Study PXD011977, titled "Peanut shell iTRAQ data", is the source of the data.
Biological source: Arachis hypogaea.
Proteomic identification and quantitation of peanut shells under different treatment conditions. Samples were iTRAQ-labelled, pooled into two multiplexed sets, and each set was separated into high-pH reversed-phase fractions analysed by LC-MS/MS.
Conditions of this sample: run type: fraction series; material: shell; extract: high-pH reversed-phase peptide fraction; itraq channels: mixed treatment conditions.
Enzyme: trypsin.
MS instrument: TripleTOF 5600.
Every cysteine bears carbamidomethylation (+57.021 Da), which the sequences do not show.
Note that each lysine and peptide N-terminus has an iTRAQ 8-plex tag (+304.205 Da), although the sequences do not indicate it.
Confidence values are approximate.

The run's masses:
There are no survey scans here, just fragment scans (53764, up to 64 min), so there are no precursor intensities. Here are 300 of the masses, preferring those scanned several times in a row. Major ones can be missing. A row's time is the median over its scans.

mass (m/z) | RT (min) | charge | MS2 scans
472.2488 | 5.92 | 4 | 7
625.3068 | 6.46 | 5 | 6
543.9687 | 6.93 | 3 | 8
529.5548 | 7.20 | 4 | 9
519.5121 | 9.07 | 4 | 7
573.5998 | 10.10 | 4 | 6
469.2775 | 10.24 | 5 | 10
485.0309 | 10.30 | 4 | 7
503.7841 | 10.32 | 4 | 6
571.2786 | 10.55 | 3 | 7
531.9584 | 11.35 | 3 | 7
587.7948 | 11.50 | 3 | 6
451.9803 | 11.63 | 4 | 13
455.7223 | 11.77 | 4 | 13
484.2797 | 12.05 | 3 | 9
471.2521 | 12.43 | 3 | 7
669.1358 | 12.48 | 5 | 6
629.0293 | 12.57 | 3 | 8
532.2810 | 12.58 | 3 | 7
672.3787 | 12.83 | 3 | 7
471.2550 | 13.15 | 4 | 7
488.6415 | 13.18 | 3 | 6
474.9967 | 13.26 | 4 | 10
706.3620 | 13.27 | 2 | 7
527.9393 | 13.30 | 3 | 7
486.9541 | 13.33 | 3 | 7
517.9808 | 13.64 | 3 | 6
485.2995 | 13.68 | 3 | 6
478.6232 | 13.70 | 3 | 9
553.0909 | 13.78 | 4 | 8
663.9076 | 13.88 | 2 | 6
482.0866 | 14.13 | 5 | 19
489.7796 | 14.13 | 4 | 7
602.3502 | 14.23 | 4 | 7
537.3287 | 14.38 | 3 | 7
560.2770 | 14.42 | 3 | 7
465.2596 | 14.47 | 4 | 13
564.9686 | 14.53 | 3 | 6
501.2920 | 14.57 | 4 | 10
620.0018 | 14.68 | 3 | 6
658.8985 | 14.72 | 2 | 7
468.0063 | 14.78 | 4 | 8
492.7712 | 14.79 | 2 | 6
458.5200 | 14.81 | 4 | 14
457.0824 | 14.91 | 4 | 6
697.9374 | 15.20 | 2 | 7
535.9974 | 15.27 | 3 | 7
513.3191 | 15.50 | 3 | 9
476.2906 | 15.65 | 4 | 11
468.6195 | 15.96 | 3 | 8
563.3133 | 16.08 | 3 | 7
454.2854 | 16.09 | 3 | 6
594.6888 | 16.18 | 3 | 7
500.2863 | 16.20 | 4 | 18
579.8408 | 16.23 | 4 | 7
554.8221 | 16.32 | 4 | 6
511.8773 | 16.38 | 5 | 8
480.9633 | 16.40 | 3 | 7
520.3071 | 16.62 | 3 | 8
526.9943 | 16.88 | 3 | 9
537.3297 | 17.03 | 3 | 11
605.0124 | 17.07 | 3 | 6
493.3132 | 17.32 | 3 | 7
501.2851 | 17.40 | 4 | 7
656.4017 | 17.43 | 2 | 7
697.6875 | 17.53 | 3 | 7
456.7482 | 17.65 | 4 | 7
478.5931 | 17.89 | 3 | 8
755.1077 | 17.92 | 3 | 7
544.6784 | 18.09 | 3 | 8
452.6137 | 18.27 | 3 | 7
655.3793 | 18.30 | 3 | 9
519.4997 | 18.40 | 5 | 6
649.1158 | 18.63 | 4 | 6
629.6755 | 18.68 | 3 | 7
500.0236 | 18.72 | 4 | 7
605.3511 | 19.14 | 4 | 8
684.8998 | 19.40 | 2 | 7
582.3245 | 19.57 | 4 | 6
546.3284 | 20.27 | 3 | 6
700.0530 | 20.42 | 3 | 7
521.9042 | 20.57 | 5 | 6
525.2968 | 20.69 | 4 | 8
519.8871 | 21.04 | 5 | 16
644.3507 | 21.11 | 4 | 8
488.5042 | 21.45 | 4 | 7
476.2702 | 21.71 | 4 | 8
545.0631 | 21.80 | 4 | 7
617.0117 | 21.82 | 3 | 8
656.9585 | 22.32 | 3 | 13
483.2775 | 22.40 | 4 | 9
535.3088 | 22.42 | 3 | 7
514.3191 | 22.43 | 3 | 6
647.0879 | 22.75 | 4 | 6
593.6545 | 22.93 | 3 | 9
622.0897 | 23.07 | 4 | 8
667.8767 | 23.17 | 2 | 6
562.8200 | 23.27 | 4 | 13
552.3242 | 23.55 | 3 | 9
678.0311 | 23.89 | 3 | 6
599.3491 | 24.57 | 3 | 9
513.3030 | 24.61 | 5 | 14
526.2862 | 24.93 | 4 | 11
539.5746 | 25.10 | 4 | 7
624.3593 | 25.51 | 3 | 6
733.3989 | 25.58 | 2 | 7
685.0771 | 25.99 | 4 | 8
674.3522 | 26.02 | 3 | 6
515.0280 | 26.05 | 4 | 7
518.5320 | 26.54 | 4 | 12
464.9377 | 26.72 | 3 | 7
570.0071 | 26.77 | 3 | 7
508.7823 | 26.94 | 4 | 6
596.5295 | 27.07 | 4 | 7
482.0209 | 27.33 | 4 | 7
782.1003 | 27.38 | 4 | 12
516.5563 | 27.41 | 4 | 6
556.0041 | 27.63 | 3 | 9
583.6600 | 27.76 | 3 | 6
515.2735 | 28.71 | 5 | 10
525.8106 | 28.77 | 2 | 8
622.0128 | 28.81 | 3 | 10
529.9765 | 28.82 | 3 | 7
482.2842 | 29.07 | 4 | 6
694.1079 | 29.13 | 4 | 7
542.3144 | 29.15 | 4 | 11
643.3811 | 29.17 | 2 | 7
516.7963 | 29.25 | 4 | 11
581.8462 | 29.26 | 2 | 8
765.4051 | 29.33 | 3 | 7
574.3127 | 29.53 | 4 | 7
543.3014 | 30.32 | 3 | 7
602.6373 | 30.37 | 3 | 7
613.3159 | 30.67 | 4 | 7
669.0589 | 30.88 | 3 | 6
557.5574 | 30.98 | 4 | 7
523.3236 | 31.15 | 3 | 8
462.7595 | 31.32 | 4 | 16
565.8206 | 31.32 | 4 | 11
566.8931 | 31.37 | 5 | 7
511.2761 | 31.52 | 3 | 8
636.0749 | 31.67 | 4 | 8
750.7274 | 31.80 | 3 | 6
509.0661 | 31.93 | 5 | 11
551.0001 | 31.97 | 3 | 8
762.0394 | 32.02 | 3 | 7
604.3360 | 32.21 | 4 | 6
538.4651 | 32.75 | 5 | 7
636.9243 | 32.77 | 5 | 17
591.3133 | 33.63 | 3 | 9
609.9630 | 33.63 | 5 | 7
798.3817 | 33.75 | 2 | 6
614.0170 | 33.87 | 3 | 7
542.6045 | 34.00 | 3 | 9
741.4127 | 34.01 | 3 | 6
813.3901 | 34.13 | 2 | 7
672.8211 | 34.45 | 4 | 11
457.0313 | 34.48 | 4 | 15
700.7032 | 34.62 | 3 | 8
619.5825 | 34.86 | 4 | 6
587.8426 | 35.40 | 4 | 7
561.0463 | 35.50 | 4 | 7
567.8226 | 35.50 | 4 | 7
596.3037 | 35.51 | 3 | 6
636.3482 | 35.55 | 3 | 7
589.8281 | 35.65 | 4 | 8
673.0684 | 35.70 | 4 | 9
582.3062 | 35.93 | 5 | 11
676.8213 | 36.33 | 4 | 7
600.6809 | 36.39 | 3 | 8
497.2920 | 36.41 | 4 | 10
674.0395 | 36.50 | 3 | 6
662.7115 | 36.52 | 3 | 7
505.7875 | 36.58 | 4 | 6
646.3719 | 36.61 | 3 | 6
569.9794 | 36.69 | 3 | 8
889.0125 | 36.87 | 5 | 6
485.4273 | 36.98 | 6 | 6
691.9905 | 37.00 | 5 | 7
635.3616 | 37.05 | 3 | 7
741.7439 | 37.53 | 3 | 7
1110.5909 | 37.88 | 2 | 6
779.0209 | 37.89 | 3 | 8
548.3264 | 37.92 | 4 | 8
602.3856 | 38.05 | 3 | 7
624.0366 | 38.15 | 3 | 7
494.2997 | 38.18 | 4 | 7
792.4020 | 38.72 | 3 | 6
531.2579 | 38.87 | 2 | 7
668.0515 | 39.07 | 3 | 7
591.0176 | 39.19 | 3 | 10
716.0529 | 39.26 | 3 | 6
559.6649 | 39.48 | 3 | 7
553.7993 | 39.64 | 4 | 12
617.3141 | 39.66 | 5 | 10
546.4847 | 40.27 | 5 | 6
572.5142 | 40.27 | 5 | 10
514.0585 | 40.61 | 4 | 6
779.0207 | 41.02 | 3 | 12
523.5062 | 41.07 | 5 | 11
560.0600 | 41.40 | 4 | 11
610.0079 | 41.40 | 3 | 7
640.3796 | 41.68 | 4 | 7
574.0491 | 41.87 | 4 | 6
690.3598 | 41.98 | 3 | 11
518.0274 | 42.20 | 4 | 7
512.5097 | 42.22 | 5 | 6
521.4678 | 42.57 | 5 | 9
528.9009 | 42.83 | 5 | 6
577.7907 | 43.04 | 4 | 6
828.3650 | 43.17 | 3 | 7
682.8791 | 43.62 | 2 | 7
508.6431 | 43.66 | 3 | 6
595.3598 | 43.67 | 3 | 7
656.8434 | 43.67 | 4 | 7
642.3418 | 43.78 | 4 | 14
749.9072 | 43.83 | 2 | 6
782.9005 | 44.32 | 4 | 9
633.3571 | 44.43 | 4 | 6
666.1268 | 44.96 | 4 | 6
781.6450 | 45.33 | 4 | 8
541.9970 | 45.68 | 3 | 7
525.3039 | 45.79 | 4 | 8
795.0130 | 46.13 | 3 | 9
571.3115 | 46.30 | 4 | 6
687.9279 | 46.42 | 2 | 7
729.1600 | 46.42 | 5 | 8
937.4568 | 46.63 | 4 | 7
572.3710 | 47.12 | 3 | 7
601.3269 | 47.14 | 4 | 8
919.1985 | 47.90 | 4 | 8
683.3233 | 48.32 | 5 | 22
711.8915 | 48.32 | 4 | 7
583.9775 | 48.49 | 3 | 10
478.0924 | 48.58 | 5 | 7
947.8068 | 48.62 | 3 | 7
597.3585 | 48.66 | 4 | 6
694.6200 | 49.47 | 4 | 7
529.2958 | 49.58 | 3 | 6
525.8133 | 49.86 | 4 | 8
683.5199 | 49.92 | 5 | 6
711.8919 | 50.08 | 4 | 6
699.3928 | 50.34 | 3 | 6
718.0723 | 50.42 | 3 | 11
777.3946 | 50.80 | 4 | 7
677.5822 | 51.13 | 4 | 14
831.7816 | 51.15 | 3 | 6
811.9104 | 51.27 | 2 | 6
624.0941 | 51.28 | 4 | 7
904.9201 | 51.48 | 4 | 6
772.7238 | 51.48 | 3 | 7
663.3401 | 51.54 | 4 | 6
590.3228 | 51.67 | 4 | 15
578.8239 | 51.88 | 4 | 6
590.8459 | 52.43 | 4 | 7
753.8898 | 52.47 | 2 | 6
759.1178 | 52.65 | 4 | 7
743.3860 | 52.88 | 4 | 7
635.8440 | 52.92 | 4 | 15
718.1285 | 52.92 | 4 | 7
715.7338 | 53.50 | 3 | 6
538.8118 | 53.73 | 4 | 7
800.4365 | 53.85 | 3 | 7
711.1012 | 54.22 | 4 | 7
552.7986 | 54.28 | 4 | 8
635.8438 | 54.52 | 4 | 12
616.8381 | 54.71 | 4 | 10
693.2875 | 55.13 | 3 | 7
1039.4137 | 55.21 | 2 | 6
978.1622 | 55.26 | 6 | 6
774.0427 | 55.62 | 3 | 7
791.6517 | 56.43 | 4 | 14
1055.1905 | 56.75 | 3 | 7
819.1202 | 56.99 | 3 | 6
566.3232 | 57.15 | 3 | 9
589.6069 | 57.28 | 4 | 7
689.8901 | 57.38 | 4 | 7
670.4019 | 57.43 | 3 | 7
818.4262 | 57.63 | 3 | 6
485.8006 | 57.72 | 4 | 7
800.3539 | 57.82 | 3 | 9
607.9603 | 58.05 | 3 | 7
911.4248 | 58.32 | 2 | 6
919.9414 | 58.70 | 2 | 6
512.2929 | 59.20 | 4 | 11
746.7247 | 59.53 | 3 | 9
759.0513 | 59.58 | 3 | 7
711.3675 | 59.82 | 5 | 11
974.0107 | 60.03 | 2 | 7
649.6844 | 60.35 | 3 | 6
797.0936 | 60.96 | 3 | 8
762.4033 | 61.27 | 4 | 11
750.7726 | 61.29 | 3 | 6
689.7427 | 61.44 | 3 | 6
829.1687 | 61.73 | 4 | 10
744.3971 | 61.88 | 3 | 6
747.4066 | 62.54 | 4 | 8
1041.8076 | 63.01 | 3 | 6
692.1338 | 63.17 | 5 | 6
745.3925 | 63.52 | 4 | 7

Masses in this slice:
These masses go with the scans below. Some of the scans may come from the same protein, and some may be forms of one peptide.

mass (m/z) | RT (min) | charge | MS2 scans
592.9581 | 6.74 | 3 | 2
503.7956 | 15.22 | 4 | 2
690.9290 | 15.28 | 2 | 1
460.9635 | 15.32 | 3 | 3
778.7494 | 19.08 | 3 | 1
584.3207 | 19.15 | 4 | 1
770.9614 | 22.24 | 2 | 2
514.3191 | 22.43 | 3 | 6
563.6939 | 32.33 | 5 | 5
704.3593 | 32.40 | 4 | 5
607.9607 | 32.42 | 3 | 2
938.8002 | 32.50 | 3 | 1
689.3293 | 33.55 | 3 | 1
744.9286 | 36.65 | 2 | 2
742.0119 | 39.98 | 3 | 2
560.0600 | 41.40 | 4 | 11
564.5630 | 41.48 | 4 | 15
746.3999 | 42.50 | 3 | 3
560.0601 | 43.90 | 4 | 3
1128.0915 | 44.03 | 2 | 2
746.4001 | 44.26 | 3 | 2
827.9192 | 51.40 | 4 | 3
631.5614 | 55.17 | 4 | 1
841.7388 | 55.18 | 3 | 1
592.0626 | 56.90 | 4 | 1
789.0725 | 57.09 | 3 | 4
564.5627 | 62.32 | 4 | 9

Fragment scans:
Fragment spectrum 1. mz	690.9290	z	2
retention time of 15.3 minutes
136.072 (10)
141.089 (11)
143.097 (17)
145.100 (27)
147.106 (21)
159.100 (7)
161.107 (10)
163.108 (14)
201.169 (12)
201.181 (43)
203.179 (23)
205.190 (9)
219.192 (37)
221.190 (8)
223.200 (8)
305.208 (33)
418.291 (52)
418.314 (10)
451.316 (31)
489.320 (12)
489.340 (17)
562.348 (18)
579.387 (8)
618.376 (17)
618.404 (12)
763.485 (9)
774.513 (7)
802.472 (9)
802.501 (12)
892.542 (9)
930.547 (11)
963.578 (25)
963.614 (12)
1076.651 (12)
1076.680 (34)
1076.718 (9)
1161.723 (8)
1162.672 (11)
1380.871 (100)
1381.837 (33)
Call: IAEAIQK [weak, 50%]; alternatively IAEALQK [weak, 50%]
The I/L forms fit the peaks equally well.
Matched peaks for the first candidate:
* 1380.871 = prec
* 418.291 = b1
* 451.316 = y1
* 963.578 = y6
* 562.348 = y2-NH3
* 618.376 = b3
* 489.340 = b2
* 802.501 = b5
* 930.547 = b6
* 763.485 = y4
* 892.542 = y5
* 579.387 = y2

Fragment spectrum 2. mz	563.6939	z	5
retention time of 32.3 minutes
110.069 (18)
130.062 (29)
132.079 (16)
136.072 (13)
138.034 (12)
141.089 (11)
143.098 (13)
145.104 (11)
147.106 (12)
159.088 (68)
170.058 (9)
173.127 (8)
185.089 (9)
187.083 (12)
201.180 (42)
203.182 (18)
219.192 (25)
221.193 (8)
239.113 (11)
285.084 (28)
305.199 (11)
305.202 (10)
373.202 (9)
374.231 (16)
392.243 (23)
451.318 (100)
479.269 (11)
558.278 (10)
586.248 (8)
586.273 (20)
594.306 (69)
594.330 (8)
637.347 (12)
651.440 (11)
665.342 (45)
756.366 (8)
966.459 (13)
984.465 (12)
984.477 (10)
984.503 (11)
Call: SSN[Deamidated]AWDPSYTHIGIDVNSIK via the M+1 peak [moderate, 65%]; alternatively SSN[Deamidated]AWDPSYTHIGIDVN[Deamidated]SIK [very weak, 15%]
Either deamidation, or the instrument picked a heavier isotope.
Matched peaks for the first candidate:
* 451.318 = y1
* 594.306 = b3
* 665.342 = b4
* 392.243 = b1
* 110.069 = imm. H
* 374.231 = y4-H2O++
* 966.459 = b6
* 637.347 = a4
* 479.269 = b2
* 651.440 = y3

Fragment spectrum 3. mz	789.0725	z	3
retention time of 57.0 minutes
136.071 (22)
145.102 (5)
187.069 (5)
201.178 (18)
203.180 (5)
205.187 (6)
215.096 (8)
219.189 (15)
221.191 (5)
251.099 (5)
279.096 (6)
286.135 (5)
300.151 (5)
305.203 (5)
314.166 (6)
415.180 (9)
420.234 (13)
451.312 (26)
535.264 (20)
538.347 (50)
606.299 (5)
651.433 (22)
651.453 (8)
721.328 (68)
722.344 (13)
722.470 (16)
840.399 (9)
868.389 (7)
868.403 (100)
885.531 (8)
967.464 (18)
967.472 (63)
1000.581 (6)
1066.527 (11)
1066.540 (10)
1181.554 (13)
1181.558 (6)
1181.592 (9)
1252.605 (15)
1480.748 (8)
Call: DDADFVVDALDYAISK [very strong, 99%]
Matched peaks:
* 868.403 = b5
* 721.328 = b4
* 538.347 = y2
* 451.312 = y1
* 651.433 = y3
* 535.264 = b2
* 967.464 = b6
* 722.470 = y4
* 1252.605 = b9
* 420.234 = b1
* 1066.540 = b7
* 840.399 = a5
* 415.180 = internal-DALD
* 885.531 = y5
* 279.096 = internal-DY
* 1181.558 = b8
* 606.299 = b3
* 187.069 = internal-DA

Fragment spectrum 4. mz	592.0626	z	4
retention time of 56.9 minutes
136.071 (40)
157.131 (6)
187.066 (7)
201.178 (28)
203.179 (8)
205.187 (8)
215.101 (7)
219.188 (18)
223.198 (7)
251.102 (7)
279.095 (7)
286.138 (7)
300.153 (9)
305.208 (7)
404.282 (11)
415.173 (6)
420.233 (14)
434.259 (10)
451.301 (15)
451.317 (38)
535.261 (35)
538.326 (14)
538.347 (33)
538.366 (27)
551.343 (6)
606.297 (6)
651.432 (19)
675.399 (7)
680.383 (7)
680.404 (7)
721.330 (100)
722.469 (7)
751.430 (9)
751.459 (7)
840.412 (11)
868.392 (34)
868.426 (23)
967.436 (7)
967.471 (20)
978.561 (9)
Same neutral mass as scan 3, in a different charge state and at about the same time. The peaks in common include scan 3's b3, b4, b5, b6, y1, y2, y3 and y4.
Call: DDADFVVDALDYAISK [very strong, 99%]
Matched peaks:
* 721.330 = b4
* 451.317 = y1
* 535.261 = b2
* 868.392 = b5
* 538.347 = y2
* 967.471 = b6
* 651.432 = y3
* 420.233 = b1
* 434.259 = y5-H2O++
* 300.153 = internal-DAL
* 286.138 = internal-VDA
* 215.101 = internal-VD
* 251.102 = internal-DY-CO
* 279.095 = internal-DY
* 722.469 = y4
* 606.297 = b3

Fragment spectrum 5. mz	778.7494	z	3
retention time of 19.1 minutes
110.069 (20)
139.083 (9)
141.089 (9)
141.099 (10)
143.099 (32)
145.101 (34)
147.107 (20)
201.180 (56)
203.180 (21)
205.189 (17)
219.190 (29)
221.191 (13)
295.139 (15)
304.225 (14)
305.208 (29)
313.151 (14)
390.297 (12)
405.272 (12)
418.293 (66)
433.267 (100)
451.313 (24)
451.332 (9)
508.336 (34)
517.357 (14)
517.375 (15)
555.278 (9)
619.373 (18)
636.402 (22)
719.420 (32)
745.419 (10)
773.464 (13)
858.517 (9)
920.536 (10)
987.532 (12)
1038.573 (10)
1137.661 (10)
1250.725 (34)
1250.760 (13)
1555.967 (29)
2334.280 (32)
Call: QPSQLELDQAFHQGK [very strong, 99%]
Matched peaks:
* 433.267 = b1
* 508.336 = y2
* 451.313 = y1
* 636.402 = y3
* 110.069 = imm. H
* 619.373 = y3-NH3
* 295.139 = internal-PSQ-H2O
* 313.151 = internal-PSQ
* 773.464 = y4
* 405.272 = a1
* 987.532 = b6
* 920.536 = y5
* 745.419 = b4
* 555.278 = internal-PSQLE

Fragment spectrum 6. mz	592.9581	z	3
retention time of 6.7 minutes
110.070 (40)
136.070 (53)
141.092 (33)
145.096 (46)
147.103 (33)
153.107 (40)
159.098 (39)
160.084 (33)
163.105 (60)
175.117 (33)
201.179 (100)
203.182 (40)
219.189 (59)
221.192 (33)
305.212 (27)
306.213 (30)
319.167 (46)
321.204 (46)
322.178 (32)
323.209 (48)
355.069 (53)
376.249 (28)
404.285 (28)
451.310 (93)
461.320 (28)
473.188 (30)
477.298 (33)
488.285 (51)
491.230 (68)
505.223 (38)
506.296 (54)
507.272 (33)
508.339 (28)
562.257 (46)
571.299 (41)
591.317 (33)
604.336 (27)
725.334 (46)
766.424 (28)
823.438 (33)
Call: GGSPYGAGTYAGDGSR [strong, 90%]
Matched peaks:
* 491.230 = y5
* 506.296 = b3
* 488.285 = b3-H2O
* 562.257 = y6
* 725.334 = y7
* 175.117 = y1
* 823.438 = b6
* 766.424 = b5

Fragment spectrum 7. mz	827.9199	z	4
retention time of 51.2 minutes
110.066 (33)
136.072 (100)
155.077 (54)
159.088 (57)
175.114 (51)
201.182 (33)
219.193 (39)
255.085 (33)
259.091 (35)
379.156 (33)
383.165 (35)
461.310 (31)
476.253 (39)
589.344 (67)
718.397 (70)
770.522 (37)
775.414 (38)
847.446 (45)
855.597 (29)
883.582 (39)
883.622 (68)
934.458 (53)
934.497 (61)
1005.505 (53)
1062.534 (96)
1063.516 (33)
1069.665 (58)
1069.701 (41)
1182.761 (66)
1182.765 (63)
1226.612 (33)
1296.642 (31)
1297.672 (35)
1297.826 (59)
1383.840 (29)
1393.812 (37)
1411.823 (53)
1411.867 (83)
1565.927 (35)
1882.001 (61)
Call: RPLVLWLN[Deamidated]GGPGCSSIAYGASEEIGPFR [moderate, 70%]; alternatively RPLVLWLNGGPGCSSIAYGASEEIGPFR via the M+1 peak [very weak, 15%]
Either deamidation, or the instrument picked a heavier isotope.
Matched peaks for the first candidate:
* 1062.534 = y10
* 718.397 = y6
* 589.344 = y5
* 1182.765 = b7
* 1882.001 = b15-H2O
* 1069.665 = b6
* 934.458 = y8
* 1411.823 = b10
* 1005.505 = y9
* 847.446 = y7
* 476.253 = y4
* 1393.812 = b10-H2O
* 770.522 = b4
* 1565.927 = b12
* 259.091 = internal-EE
* 1296.642 = y12
* 461.310 = b1
* 1383.840 = a10

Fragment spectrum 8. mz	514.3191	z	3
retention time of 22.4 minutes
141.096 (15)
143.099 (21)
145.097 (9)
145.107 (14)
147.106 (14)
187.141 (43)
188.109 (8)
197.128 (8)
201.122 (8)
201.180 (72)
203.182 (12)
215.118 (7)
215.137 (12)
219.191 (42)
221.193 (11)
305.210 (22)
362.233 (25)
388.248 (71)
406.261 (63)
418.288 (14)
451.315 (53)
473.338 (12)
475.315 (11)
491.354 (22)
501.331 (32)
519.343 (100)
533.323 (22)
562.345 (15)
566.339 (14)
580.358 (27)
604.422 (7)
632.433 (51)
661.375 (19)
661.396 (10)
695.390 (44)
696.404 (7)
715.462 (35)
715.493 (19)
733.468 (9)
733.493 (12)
Call: TLLTLDEK [very strong, 99%]
Matched peaks:
* 519.343 = b2
* 406.261 = b1
* 451.315 = y1
* 632.433 = b3
* 695.390 = y3
* 187.141 = internal-LT-CO
* 715.462 = b4-H2O
* 501.331 = b2-H2O
* 580.358 = y2
* 305.210 = tag ion
* 491.354 = a2
* 562.345 = y2-H2O
* 215.137 = internal-LT
* 733.468 = b4
* 197.128 = internal-LT-H2O
* 604.422 = a3

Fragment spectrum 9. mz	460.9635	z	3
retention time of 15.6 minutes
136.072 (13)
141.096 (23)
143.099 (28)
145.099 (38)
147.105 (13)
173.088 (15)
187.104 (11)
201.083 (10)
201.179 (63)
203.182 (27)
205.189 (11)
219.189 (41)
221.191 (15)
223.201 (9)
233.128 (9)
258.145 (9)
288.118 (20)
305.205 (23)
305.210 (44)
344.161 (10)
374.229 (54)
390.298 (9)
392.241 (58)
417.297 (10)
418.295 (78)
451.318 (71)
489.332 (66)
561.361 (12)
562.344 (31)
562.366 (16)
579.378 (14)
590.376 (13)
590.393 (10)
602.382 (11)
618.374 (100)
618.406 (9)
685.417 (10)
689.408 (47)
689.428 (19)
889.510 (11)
Call: IAEAIQK [weak, 50%]; alternatively IAEALQK [weak, 50%]
The I/L forms fit the peaks equally well.
Matched peaks for the first candidate:
* 618.374 = b3
* 418.295 = b1
* 451.318 = y1
* 489.332 = b2
* 689.408 = b4
* 305.210 = tag ion
* 562.344 = y2-NH3
* 579.378 = y2
* 590.376 = a3
* 561.361 = y2-H2O
* 390.298 = a1

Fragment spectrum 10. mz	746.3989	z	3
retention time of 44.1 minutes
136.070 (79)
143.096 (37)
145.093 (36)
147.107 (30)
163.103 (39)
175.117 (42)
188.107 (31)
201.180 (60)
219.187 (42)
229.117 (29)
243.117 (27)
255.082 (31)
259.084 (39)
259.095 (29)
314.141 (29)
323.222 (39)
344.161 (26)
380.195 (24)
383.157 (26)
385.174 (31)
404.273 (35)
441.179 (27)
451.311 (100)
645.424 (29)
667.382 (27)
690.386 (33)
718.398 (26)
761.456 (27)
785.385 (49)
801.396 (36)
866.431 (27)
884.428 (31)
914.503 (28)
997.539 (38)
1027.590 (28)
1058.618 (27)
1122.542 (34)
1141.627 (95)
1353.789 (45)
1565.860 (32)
Call: RD[Dehydrated]DQILNVLVTYTASSR [very weak, 20%]; alternatively RDD[Dehydrated]QILNVLVTYTASSR [very weak, 20%]
The peaks do not settle the modification site.
Matched peaks for the first candidate:
* 1141.627 = b7
* 785.385 = y7
* 1353.789 = b9
* 175.117 = y1
* 997.539 = y9
* 1027.590 = b6
* 914.503 = b5

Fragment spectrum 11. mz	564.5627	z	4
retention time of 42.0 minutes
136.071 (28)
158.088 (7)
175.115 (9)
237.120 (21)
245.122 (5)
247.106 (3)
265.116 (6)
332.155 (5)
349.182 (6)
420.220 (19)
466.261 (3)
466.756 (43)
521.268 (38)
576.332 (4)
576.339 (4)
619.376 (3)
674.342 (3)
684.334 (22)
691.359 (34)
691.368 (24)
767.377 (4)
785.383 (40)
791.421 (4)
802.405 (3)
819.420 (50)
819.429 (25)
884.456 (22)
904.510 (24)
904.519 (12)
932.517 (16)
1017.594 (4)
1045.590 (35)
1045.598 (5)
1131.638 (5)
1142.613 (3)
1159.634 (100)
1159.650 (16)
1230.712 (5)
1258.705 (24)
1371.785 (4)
Call: RDDQILNVLVTYTASSR [very strong, 99%]
Matched peaks:
* 1159.634 = b7
* 466.756 = b5++
* 785.383 = y7
* 521.268 = y5
* 819.429 = b4
* 1258.705 = b8
* 691.368 = b3
* 884.456 = y8
* 684.334 = y6
* 420.220 = y4
* 932.517 = b5
* 904.519 = a5
* 349.182 = y3
* 265.116 = internal-TY
* 245.122 = y2-NH3
* 1045.598 = b6
* 332.155 = y3-NH3
* 1230.712 = a8
* 1131.638 = a7
* 1017.594 = a6
* 1371.785 = b9
* 576.339 = b2
* 767.377 = y7-H2O
* 674.342 = b3-NH3
* 247.106 = internal-TY-H2O
* 1142.613 = b7-NH3
* 802.405 = b4-NH3

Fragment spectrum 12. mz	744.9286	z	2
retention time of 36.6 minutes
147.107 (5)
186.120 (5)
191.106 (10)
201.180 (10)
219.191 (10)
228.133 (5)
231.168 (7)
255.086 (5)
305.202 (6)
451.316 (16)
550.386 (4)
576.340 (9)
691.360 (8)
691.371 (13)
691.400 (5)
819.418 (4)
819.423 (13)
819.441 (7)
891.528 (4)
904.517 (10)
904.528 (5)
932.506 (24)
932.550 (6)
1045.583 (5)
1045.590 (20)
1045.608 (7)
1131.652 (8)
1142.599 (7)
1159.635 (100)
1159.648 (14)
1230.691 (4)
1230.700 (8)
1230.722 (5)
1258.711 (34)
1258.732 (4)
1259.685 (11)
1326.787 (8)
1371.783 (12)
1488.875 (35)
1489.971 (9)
Compared with scan 11, the neutral mass is about 766.38 Da lighter. The peaks in common include that scan's b2, b3, b4, b5, b6, b7, b8 and b9.
Call: RDDQILNVLV [very strong, 99%]
Matched peaks:
* 1159.635 = b7
* 1258.711 = b8
* 932.506 = b5
* 1045.590 = b6
* 819.423 = b4
* 691.371 = b3
* 1371.783 = b9
* 904.517 = a5
* 576.340 = b2
* 1230.700 = a8
* 1142.599 = b7-NH3
* 231.168 = y2
* 228.133 = internal-LN

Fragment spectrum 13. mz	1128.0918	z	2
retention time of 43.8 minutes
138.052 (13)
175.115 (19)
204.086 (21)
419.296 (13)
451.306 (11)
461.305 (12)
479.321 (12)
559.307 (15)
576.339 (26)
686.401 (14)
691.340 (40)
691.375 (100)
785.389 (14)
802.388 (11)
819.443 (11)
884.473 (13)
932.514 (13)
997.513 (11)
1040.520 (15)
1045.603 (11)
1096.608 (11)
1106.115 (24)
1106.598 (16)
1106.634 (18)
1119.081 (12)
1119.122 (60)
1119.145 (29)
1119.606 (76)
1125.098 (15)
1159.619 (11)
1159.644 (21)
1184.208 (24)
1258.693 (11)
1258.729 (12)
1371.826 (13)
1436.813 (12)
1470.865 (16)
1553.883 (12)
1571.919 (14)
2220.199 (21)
Same neutral mass as scan 11, in a different charge state, but 2 min later. Shared peaks include that scan's b2, b3, b5, b6, b7, b8 and y7.
Call: RDDQILNVLVTYTASSR [very strong, 99%]
Matched peaks:
* 691.375 = b3
* 1119.606 = prec-NH3++
* 1119.122 = prec-H2O++
* 576.339 = b2
* 1159.644 = b7
* 1470.865 = b10
* 559.307 = b2-NH3
* 686.401 = b9++
* 785.389 = y7
* 1571.919 = b11
* 932.514 = b5
* 1436.813 = y13
* 1553.883 = b11-H2O
* 461.305 = b1
* 1258.693 = b8
* 802.388 = b4-NH3
* 1096.608 = y10
* 997.513 = y9
* 1045.603 = b6

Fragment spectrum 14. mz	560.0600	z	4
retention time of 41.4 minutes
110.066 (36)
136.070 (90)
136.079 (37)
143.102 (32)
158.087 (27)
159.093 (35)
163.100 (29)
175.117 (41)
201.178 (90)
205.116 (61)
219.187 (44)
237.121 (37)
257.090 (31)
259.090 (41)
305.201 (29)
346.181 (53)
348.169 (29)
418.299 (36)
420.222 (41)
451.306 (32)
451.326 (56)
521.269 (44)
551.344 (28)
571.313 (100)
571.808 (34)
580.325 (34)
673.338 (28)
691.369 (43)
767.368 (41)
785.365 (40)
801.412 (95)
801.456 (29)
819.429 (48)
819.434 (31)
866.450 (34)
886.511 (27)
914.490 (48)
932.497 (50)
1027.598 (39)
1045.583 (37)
Call: not identified

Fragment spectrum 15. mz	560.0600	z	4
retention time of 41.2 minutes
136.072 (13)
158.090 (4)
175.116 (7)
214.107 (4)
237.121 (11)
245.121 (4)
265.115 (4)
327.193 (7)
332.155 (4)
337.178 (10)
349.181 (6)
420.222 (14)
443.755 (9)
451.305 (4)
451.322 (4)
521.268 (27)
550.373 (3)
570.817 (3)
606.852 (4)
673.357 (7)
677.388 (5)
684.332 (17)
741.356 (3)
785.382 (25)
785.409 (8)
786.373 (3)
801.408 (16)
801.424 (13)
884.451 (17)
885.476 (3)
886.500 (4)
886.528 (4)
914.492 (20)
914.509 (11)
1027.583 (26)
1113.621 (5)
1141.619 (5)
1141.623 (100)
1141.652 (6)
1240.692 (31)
Call: RDD[Dehydrated]QILNVLVTYTASSR [weak, 45%]; alternatively RD[Dehydrated]DQILNVLVTYTASSR [weak, 45%]
The peaks do not settle the modification site.
Matched peaks for the first candidate:
* 1141.623 = b7
* 1240.692 = b8
* 521.268 = y5
* 1027.583 = b6
* 785.382 = y7
* 914.492 = b5
* 884.451 = y8
* 684.332 = y6
* 801.408 = b4
* 420.222 = y4
* 337.178 = b3++
* 673.357 = b3
* 175.116 = y1
* 349.181 = y3
* 677.388 = b9++
* 332.155 = y3-NH3
* 158.090 = y1-NH3
* 886.500 = a5
* 245.121 = y2-NH3

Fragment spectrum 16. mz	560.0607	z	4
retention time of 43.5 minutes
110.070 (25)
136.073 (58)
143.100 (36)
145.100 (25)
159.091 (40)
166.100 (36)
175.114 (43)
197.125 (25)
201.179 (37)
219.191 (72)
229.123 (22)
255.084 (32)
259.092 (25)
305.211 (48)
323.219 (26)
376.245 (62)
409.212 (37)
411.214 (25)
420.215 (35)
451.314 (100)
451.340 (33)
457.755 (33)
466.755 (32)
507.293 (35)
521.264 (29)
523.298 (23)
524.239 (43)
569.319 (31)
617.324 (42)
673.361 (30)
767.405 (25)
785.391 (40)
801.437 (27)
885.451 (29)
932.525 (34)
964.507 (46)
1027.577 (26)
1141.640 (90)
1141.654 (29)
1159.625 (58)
Call: no reliable match

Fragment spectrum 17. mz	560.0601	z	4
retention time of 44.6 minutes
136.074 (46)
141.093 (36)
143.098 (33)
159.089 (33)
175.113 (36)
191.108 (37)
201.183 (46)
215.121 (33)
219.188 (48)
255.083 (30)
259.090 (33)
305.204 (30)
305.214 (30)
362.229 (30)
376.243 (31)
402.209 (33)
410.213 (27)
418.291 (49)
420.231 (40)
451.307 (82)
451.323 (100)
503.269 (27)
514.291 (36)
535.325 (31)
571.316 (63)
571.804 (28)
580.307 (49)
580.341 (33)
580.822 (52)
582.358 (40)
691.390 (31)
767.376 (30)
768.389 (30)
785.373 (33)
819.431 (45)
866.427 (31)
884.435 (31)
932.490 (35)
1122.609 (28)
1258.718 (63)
Call: unidentified

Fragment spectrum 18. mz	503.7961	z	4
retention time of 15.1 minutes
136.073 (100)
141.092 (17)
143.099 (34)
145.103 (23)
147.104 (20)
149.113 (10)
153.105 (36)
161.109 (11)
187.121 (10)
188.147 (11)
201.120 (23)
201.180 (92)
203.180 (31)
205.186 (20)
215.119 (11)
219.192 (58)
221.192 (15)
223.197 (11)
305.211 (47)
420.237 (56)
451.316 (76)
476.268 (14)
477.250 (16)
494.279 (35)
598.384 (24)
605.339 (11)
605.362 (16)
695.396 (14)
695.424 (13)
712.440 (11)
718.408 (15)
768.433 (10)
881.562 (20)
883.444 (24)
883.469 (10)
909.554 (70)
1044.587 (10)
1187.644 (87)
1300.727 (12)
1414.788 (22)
Call: DGKYDLNFK [very strong, 99%]
Matched peaks:
* 136.073 = imm. Y
* 1187.644 = b5
* 451.316 = y1
* 909.554 = b3
* 420.237 = b1
* 305.211 = tag ion
* 598.384 = y2
* 881.562 = a3
* 695.396 = y3-NH3
* 1300.727 = b6

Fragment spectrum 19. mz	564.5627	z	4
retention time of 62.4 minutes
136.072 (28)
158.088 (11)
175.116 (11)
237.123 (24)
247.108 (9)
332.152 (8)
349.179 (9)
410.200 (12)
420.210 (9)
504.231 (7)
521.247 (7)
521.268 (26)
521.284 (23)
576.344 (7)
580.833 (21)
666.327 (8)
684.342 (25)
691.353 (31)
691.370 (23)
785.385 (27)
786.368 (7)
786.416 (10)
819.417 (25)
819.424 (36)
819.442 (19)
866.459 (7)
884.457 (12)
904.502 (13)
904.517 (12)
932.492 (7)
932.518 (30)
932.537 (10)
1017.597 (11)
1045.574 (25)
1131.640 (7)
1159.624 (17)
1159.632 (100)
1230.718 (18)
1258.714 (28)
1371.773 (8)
Same precursor as scan 11, but 20 min later. Shared peaks include scan 11's b7, b8, b9, y3, y5, y6, y7 and y8.
Call: RDDQILNVLVTYTASSR [very strong, 99%]
Matched peaks:
* 1159.632 = b7
* 819.424 = b4
* 932.518 = b5
* 1258.714 = b8
* 785.385 = y7
* 521.268 = y5
* 1045.574 = b6
* 684.342 = y6
* 691.370 = b3
* 1230.718 = a8
* 884.457 = y8
* 904.517 = a5
* 1017.597 = a6
* 175.116 = y1
* 349.179 = y3
* 332.152 = y3-NH3
* 1371.773 = b9
* 666.327 = y6-H2O
* 1131.640 = a7
* 504.231 = y5-NH3
* 576.344 = b2

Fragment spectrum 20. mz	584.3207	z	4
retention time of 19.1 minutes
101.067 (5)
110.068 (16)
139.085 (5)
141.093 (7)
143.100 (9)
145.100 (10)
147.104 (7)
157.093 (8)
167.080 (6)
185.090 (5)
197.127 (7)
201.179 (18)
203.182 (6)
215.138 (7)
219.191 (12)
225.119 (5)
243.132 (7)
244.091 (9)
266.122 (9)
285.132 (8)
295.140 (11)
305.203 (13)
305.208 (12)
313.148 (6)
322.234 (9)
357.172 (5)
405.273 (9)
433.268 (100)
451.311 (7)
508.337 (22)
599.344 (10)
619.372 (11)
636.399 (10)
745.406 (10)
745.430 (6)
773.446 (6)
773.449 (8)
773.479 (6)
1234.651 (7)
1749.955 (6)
Same neutral mass as scan 5, in a different charge state and at about the same time. Shared peaks include scan 5's b1, b4, y1, y2, y3 and y4.
Call: QPSQLELDQAFHQGK [very strong, 99%]
Matched peaks:
* 433.268 = b1
* 508.337 = y2
* 110.068 = imm. H
* 305.208 = tag ion
* 619.372 = y3-NH3
* 295.140 = internal-PSQ-H2O
* 636.399 = y3
* 599.344 = b3-H2O
* 745.406 = b4
* 405.273 = a1
* 244.091 = internal-DQ
* 266.122 = internal-HQ
* 773.449 = y4
* 285.132 = internal-FH
* 451.311 = y1
* 243.132 = internal-LE
* 215.138 = internal-LE-CO
* 1234.651 = y8
* 167.080 = internal-PS-H2O
* 313.148 = internal-PSQ
* 185.090 = internal-PS
* 357.172 = internal-LDQ

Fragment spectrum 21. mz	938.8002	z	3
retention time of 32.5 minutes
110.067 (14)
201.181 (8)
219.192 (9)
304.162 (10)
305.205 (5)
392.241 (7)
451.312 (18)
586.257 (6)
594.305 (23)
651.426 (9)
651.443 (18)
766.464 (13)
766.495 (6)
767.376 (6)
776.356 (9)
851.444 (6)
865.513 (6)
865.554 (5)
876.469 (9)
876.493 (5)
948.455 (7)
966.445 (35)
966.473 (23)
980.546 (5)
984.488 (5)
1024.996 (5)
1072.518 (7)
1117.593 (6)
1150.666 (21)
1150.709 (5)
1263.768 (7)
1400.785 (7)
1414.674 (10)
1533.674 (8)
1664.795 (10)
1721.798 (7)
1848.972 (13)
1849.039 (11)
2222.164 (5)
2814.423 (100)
Call: SSN[Deamidated]AWDPSYTHIGIDVN[Deamidated]SIK [very strong, 98%]
Matched peaks:
* 2814.423 = prec
* 966.445 = b6
* 594.305 = b3
* 1150.666 = y8
* 451.312 = y1
* 1848.972 = y14
* 766.464 = y4
* 1664.795 = b12
* 876.469 = y13++
* 651.426 = y3
* 776.356 = b11++
* 1533.674 = b11-H2O
* 1400.785 = y10
* 392.241 = b1
* 1263.768 = y9
* 948.455 = b6-H2O
* 1721.798 = b13
* 865.513 = y5
* 586.257 = internal-PSYTH
* 980.546 = y6
* 1024.996 = b16++

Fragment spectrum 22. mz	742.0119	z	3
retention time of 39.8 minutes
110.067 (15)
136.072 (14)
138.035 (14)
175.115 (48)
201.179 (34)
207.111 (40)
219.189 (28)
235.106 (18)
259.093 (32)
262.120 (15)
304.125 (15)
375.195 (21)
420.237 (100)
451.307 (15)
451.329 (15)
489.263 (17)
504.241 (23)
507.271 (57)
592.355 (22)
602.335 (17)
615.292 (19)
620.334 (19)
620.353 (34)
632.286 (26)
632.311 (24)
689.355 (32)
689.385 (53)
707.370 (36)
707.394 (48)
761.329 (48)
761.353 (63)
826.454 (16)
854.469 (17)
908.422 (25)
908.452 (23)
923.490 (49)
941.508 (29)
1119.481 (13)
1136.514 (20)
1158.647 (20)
Call: DSLSFSFNNFEQEAER [very strong, 99%]
Matched peaks:
* 420.237 = b1
* 761.353 = y6
* 507.271 = b2
* 689.385 = b4-H2O
* 923.490 = b6-H2O
* 707.394 = b4
* 620.353 = b3
* 941.508 = b6
* 908.422 = y7
* 632.311 = y5
* 504.241 = y4
* 592.355 = a3
* 375.195 = y3
* 1136.514 = y9
* 489.263 = b2-H2O
* 854.469 = b5
* 602.335 = b3-H2O
* 262.120 = internal-FN
* 1119.481 = y9-NH3

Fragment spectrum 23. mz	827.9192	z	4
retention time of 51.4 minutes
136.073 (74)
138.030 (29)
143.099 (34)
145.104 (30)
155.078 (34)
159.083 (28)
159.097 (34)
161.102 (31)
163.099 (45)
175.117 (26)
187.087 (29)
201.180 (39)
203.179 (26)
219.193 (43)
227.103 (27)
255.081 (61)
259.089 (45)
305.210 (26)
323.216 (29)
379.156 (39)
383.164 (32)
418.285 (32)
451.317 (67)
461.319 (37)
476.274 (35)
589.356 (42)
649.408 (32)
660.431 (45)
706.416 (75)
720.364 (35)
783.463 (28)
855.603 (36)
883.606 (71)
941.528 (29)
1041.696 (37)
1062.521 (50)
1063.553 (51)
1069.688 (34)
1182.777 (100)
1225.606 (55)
Call: RPLVLWLN[Deamidated]GGPGCSSIAYGASEEIGPFR [strong, 90%]
Matched peaks:
* 1182.777 = b7
* 706.416 = b10++
* 136.073 = imm. Y
* 883.606 = b5
* 1225.606 = y11
* 1062.521 = y10
* 589.356 = y5
* 1041.696 = a6
* 461.319 = b1
* 1069.688 = b6
* 649.408 = b8++
* 783.463 = b12++
* 175.117 = y1

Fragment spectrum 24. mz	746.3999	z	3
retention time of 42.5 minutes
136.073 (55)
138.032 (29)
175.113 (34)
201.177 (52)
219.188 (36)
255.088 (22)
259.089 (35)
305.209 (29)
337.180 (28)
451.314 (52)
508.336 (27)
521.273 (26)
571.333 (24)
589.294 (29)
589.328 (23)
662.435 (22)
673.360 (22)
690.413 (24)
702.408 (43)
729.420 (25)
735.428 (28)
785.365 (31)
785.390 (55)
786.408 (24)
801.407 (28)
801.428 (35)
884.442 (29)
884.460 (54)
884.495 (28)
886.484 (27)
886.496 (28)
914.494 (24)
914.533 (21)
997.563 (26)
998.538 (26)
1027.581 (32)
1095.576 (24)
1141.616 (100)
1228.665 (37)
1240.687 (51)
Call: RD[Dehydrated]DQILNVLVTYTASSR [weak, 45%]; alternatively RDD[Dehydrated]QILNVLVTYTASSR [weak, 45%]
The peaks do not settle the modification site.
Matched peaks for the first candidate:
* 1141.616 = b7
* 785.390 = y7
* 136.073 = imm. Y
* 1240.687 = b8
* 1027.581 = b6
* 884.442 = y8
* 305.209 = tag ion
* 886.496 = a5
* 801.407 = b4
* 337.180 = b3++
* 521.273 = y5
* 914.494 = b5
* 673.360 = b3

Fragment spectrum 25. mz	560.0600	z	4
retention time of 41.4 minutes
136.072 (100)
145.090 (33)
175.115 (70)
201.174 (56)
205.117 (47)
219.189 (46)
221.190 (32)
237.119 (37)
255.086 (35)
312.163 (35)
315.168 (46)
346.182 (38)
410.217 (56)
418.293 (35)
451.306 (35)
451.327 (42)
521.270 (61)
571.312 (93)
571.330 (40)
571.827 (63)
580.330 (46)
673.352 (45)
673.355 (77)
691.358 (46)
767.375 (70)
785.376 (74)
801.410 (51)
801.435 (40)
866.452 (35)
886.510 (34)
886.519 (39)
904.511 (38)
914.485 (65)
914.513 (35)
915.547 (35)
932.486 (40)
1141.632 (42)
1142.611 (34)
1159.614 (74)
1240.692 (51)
Call: none found

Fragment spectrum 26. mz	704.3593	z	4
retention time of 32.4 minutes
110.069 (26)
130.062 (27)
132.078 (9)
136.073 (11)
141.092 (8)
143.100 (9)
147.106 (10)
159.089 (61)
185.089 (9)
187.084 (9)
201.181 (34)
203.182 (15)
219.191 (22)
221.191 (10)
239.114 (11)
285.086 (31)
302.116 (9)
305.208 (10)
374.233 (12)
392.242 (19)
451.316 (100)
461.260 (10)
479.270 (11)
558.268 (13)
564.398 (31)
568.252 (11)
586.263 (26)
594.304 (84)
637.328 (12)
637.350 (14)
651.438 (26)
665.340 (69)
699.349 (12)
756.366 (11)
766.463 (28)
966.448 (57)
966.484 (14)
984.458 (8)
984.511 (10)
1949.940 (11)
The same neutral mass as scan 21, at another charge and at about the same time. Shared peaks include that scan's b1, b3, b6, y1, y3 and y4.
Call: SSN[Deamidated]AWDPSYTHIGIDVN[Deamidated]SIK [strong, 95%]
Matched peaks:
* 451.316 = y1
* 594.304 = b3
* 665.340 = b4
* 966.448 = b6
* 564.398 = y2
* 766.463 = y4
* 110.069 = imm. H
* 651.438 = y3
* 586.263 = internal-PSYTH
* 392.242 = b1
* 637.350 = a4
* 699.349 = internal-PSYTHI
* 239.114 = internal-TH
* 1949.940 = b15
* 136.073 = imm. Y
* 479.270 = b2
* 461.260 = b2-H2O
* 302.116 = internal-WD

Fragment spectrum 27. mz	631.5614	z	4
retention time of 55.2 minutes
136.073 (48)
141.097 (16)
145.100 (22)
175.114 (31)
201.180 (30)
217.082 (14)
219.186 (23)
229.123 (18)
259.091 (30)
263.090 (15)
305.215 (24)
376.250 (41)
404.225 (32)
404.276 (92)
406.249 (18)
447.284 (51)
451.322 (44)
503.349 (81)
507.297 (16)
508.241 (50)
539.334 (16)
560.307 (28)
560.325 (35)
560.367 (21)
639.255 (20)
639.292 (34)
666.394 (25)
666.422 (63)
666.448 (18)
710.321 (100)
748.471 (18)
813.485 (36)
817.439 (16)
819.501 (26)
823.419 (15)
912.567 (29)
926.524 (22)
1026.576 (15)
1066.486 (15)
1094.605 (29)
Call: VVYFVNSGSEANELAMMMAR [strong, 90%]
Matched peaks:
* 710.321 = y6
* 404.276 = b1
* 503.349 = b2
* 666.422 = b3
* 508.241 = y4
* 136.073 = imm. Y
* 813.485 = b4
* 639.292 = y5
* 912.567 = b5
* 305.215 = tag ion
* 1066.486 = y9
* 823.419 = y7
* 263.090 = internal-MM
* 1026.576 = b6
* 217.082 = internal-SE

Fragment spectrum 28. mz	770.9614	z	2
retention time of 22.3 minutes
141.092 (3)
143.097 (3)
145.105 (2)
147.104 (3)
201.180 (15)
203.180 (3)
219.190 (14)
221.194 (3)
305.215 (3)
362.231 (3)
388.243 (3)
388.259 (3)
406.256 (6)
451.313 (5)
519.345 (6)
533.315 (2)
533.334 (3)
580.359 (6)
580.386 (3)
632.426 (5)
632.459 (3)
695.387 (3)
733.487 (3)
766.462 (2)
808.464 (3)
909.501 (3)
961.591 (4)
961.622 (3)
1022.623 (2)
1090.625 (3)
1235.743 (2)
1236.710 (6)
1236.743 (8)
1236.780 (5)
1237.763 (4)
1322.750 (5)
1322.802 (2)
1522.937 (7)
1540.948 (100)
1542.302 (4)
The same neutral mass as scan 8, at another charge and at about the same time. Shared peaks include scan 8's b1, b2, b3, y1, y2 and y3.
Call: TLLTLDEK [very strong, 99%]
Matched peaks:
* 406.256 = b1
* 519.345 = b2
* 580.359 = y2
* 451.313 = y1
* 632.426 = b3
* 961.591 = b6
* 733.487 = b4
* 695.387 = y3
* 1090.625 = b7
* 808.464 = y4
* 1022.623 = y6

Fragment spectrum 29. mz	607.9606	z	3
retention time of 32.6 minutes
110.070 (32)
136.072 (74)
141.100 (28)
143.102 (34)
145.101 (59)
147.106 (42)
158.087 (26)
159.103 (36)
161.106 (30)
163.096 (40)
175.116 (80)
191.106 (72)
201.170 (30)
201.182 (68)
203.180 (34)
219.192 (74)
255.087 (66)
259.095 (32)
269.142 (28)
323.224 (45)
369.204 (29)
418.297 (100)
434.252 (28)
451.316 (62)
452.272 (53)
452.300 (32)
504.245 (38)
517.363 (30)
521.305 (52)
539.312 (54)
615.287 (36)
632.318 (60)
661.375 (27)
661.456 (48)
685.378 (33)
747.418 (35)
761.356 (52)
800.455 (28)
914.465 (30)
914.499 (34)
Call: FSFNNFEQEAER [moderate, 70%]
Matched peaks:
* 175.116 = y1
* 539.312 = b2
* 521.305 = b2-H2O
* 761.356 = y6
* 504.245 = y4
* 914.465 = b5

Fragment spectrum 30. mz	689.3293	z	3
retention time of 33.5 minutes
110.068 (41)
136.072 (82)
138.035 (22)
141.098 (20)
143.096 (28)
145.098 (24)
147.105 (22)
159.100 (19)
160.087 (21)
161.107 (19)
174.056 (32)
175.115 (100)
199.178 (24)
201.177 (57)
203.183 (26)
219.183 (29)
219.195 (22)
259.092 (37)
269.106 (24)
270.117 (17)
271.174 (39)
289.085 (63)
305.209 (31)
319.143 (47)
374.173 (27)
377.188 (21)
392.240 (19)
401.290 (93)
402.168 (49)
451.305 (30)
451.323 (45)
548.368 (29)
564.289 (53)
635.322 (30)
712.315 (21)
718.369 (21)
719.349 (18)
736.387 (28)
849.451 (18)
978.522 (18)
Call: SGDATIEYNVYVMHY [very strong, 99%]
Matched peaks:
* 564.289 = b3
* 319.143 = y2
* 305.209 = tag ion
* 635.322 = b4
* 736.387 = b5
* 718.369 = b5-H2O
* 712.315 = y5
* 392.240 = b1
* 849.451 = b6
* 978.522 = b7

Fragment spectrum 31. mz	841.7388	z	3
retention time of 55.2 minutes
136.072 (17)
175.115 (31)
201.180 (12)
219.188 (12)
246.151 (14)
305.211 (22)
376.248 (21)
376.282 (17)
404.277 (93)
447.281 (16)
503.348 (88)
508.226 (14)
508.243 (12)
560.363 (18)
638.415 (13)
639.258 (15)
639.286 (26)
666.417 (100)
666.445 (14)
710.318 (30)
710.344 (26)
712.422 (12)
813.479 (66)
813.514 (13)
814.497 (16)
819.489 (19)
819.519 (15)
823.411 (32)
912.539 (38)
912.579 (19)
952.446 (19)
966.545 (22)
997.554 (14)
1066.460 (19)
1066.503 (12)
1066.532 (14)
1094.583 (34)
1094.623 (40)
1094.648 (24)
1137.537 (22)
The same neutral mass as scan 27, in a different charge state and at about the same time. Shared peaks include that scan's b2, b3, b4, y4, y5, y6, y7 and y9.
Call: VVYFVNSGSEANELAMMMAR [very strong, 99%]
Matched peaks:
* 666.417 = b3
* 404.277 = b1
* 503.348 = b2
* 813.479 = b4
* 912.539 = b5
* 823.411 = y7
* 710.318 = y6
* 639.286 = y5
* 1137.537 = y10
* 952.446 = y8
* 376.282 = a1
* 246.151 = y2
* 638.415 = a3
* 1066.503 = y9
* 508.243 = y4

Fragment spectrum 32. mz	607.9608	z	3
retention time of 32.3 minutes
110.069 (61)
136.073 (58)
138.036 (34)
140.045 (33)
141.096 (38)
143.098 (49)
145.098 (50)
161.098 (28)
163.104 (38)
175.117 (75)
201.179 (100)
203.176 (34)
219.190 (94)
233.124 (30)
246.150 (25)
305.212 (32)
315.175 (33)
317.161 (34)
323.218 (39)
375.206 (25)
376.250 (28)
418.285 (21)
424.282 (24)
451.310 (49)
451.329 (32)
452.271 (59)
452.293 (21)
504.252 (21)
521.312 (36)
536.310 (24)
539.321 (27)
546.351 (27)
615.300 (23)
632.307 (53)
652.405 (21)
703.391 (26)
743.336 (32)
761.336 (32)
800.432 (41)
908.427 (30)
Compared with scan 22, the neutral mass is about 402.15 Da lighter. Recurring here: that scan's y4, y5, y6 and y7.
Call: FSFNNFEQEAER [very strong, 99%]
Matched peaks:
* 175.117 = y1
* 632.307 = y5
* 800.432 = b4
* 521.312 = b2-H2O
* 743.336 = y6-H2O
* 761.336 = y6
* 908.427 = y7
* 539.321 = b2
* 375.206 = y3
* 424.282 = a1
* 452.293 = b1
* 504.252 = y4

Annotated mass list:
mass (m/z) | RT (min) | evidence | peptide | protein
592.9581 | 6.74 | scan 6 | GGSPYGAGTYAGDGSR | NAD(P)H dehydrogenase (quinone) (A0A444Y536)
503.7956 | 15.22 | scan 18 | DGKYDLNFK | phosphopyruvate hydratase (A0A444X7E6)
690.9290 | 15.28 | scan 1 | IAEAIQK (I or L uncertain) | phosphopyruvate hydratase (A0A444X7E6)
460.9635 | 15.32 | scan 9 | IAEAIQK (I or L uncertain) | phosphopyruvate hydratase (A0A444X7E6)
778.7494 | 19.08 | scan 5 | QPSQLELDQAFHQGK | NAD(P)H dehydrogenase (quinone) (A0A444Y536)
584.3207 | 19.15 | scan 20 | QPSQLELDQAFHQGK | NAD(P)H dehydrogenase (quinone) (A0A444Y536)
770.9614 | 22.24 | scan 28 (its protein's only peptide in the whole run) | TLLTLDEK | Uncharacterized protein (A0A445B116) (rests on one peptide)
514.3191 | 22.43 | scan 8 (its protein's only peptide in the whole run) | TLLTLDEK | Uncharacterized protein (A0A445B116) (rests on one peptide)
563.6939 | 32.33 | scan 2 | SSN[Deamidated]AWDPSYTHIGIDVNSIK via the M+1 peak (uncertain) | Lectin (A0A444XSL0), if the peptide is right
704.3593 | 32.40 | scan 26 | SSN[Deamidated]AWDPSYTHIGIDVN[Deamidated]SIK | Lectin (A0A444XSL0)
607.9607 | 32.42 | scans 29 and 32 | FSFNNFEQEAER | Lectin (A0A444XSL0)
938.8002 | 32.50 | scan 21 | SSN[Deamidated]AWDPSYTHIGIDVN[Deamidated]SIK | Lectin (A0A444XSL0)
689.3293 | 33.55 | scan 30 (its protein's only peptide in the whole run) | SGDATIEYNVYVMHY | Dirigent protein (A0A445EAP9) (rests on one peptide)
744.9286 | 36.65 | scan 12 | RDDQILNVLV | Lectin (A0A444XSL0)
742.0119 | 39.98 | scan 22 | DSLSFSFNNFEQEAER | Lectin (A0A444XSL0)
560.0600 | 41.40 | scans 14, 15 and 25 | RDD[Dehydrated]QILNVLVTYTASSR (site uncertain) | Lectin (A0A444XSL0)
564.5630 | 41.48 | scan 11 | RDDQILNVLVTYTASSR | Lectin (A0A444XSL0)
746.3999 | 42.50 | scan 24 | RD[Dehydrated]DQILNVLVTYTASSR (site uncertain) | Lectin (A0A444XSL0)
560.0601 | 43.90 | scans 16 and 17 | unassigned | -
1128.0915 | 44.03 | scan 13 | RDDQILNVLVTYTASSR | Lectin (A0A444XSL0)
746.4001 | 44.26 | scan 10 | RD[Dehydrated]DQILNVLVTYTASSR (only a guess) | Lectin (A0A444XSL0), if the peptide is right
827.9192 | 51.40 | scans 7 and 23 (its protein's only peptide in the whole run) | RPLVLWLN[Deamidated]GGPGCSSIAYGASEEIGPFR | Carboxypeptidase (A0A445BD24) (rests on one peptide)
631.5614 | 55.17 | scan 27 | VVYFVNSGSEANELAMMMAR | alanine--glyoxylate transaminase (A0A445DS99)
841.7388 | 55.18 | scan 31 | VVYFVNSGSEANELAMMMAR | alanine--glyoxylate transaminase (A0A445DS99)
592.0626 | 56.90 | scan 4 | DDADFVVDALDYAISK | alanine--glyoxylate transaminase (A0A445DS99)
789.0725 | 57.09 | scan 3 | DDADFVVDALDYAISK | alanine--glyoxylate transaminase (A0A445DS99)
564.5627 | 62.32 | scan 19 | RDDQILNVLVTYTASSR | Lectin (A0A444XSL0)

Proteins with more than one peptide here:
- Scans 1, 9 and 18: 2 peptides of phosphopyruvate hydratase (Ahy_B10g105156, A0A444X7E6). These scans cover residues 313-321 and 388-394 of its 490 residues.
- Scans 3, 4, 27 and 31: 2 peptides of alanine--glyoxylate transaminase (Ahy_A03g011931, A0A445DS99). These scans cover residues 158-177 and 462-477 of its 478 residues.
- Scans 5, 6 and 20: 2 peptides of NAD(P)H dehydrogenase (quinone) (Ahy_B08g093021, A0A444Y536). These scans cover residues 161-191 of its 206 residues.
- Scans 11, 12, 13, 15, 19, 21, 22, 24, 26 and 32: 5 peptides of Lectin (Ahy_B09g098987, A0A444XSL0). These scans cover residues 22-37, 154-173 and 183-199 of its 274 residues. Scans 2, 10 and 29 may belong here too.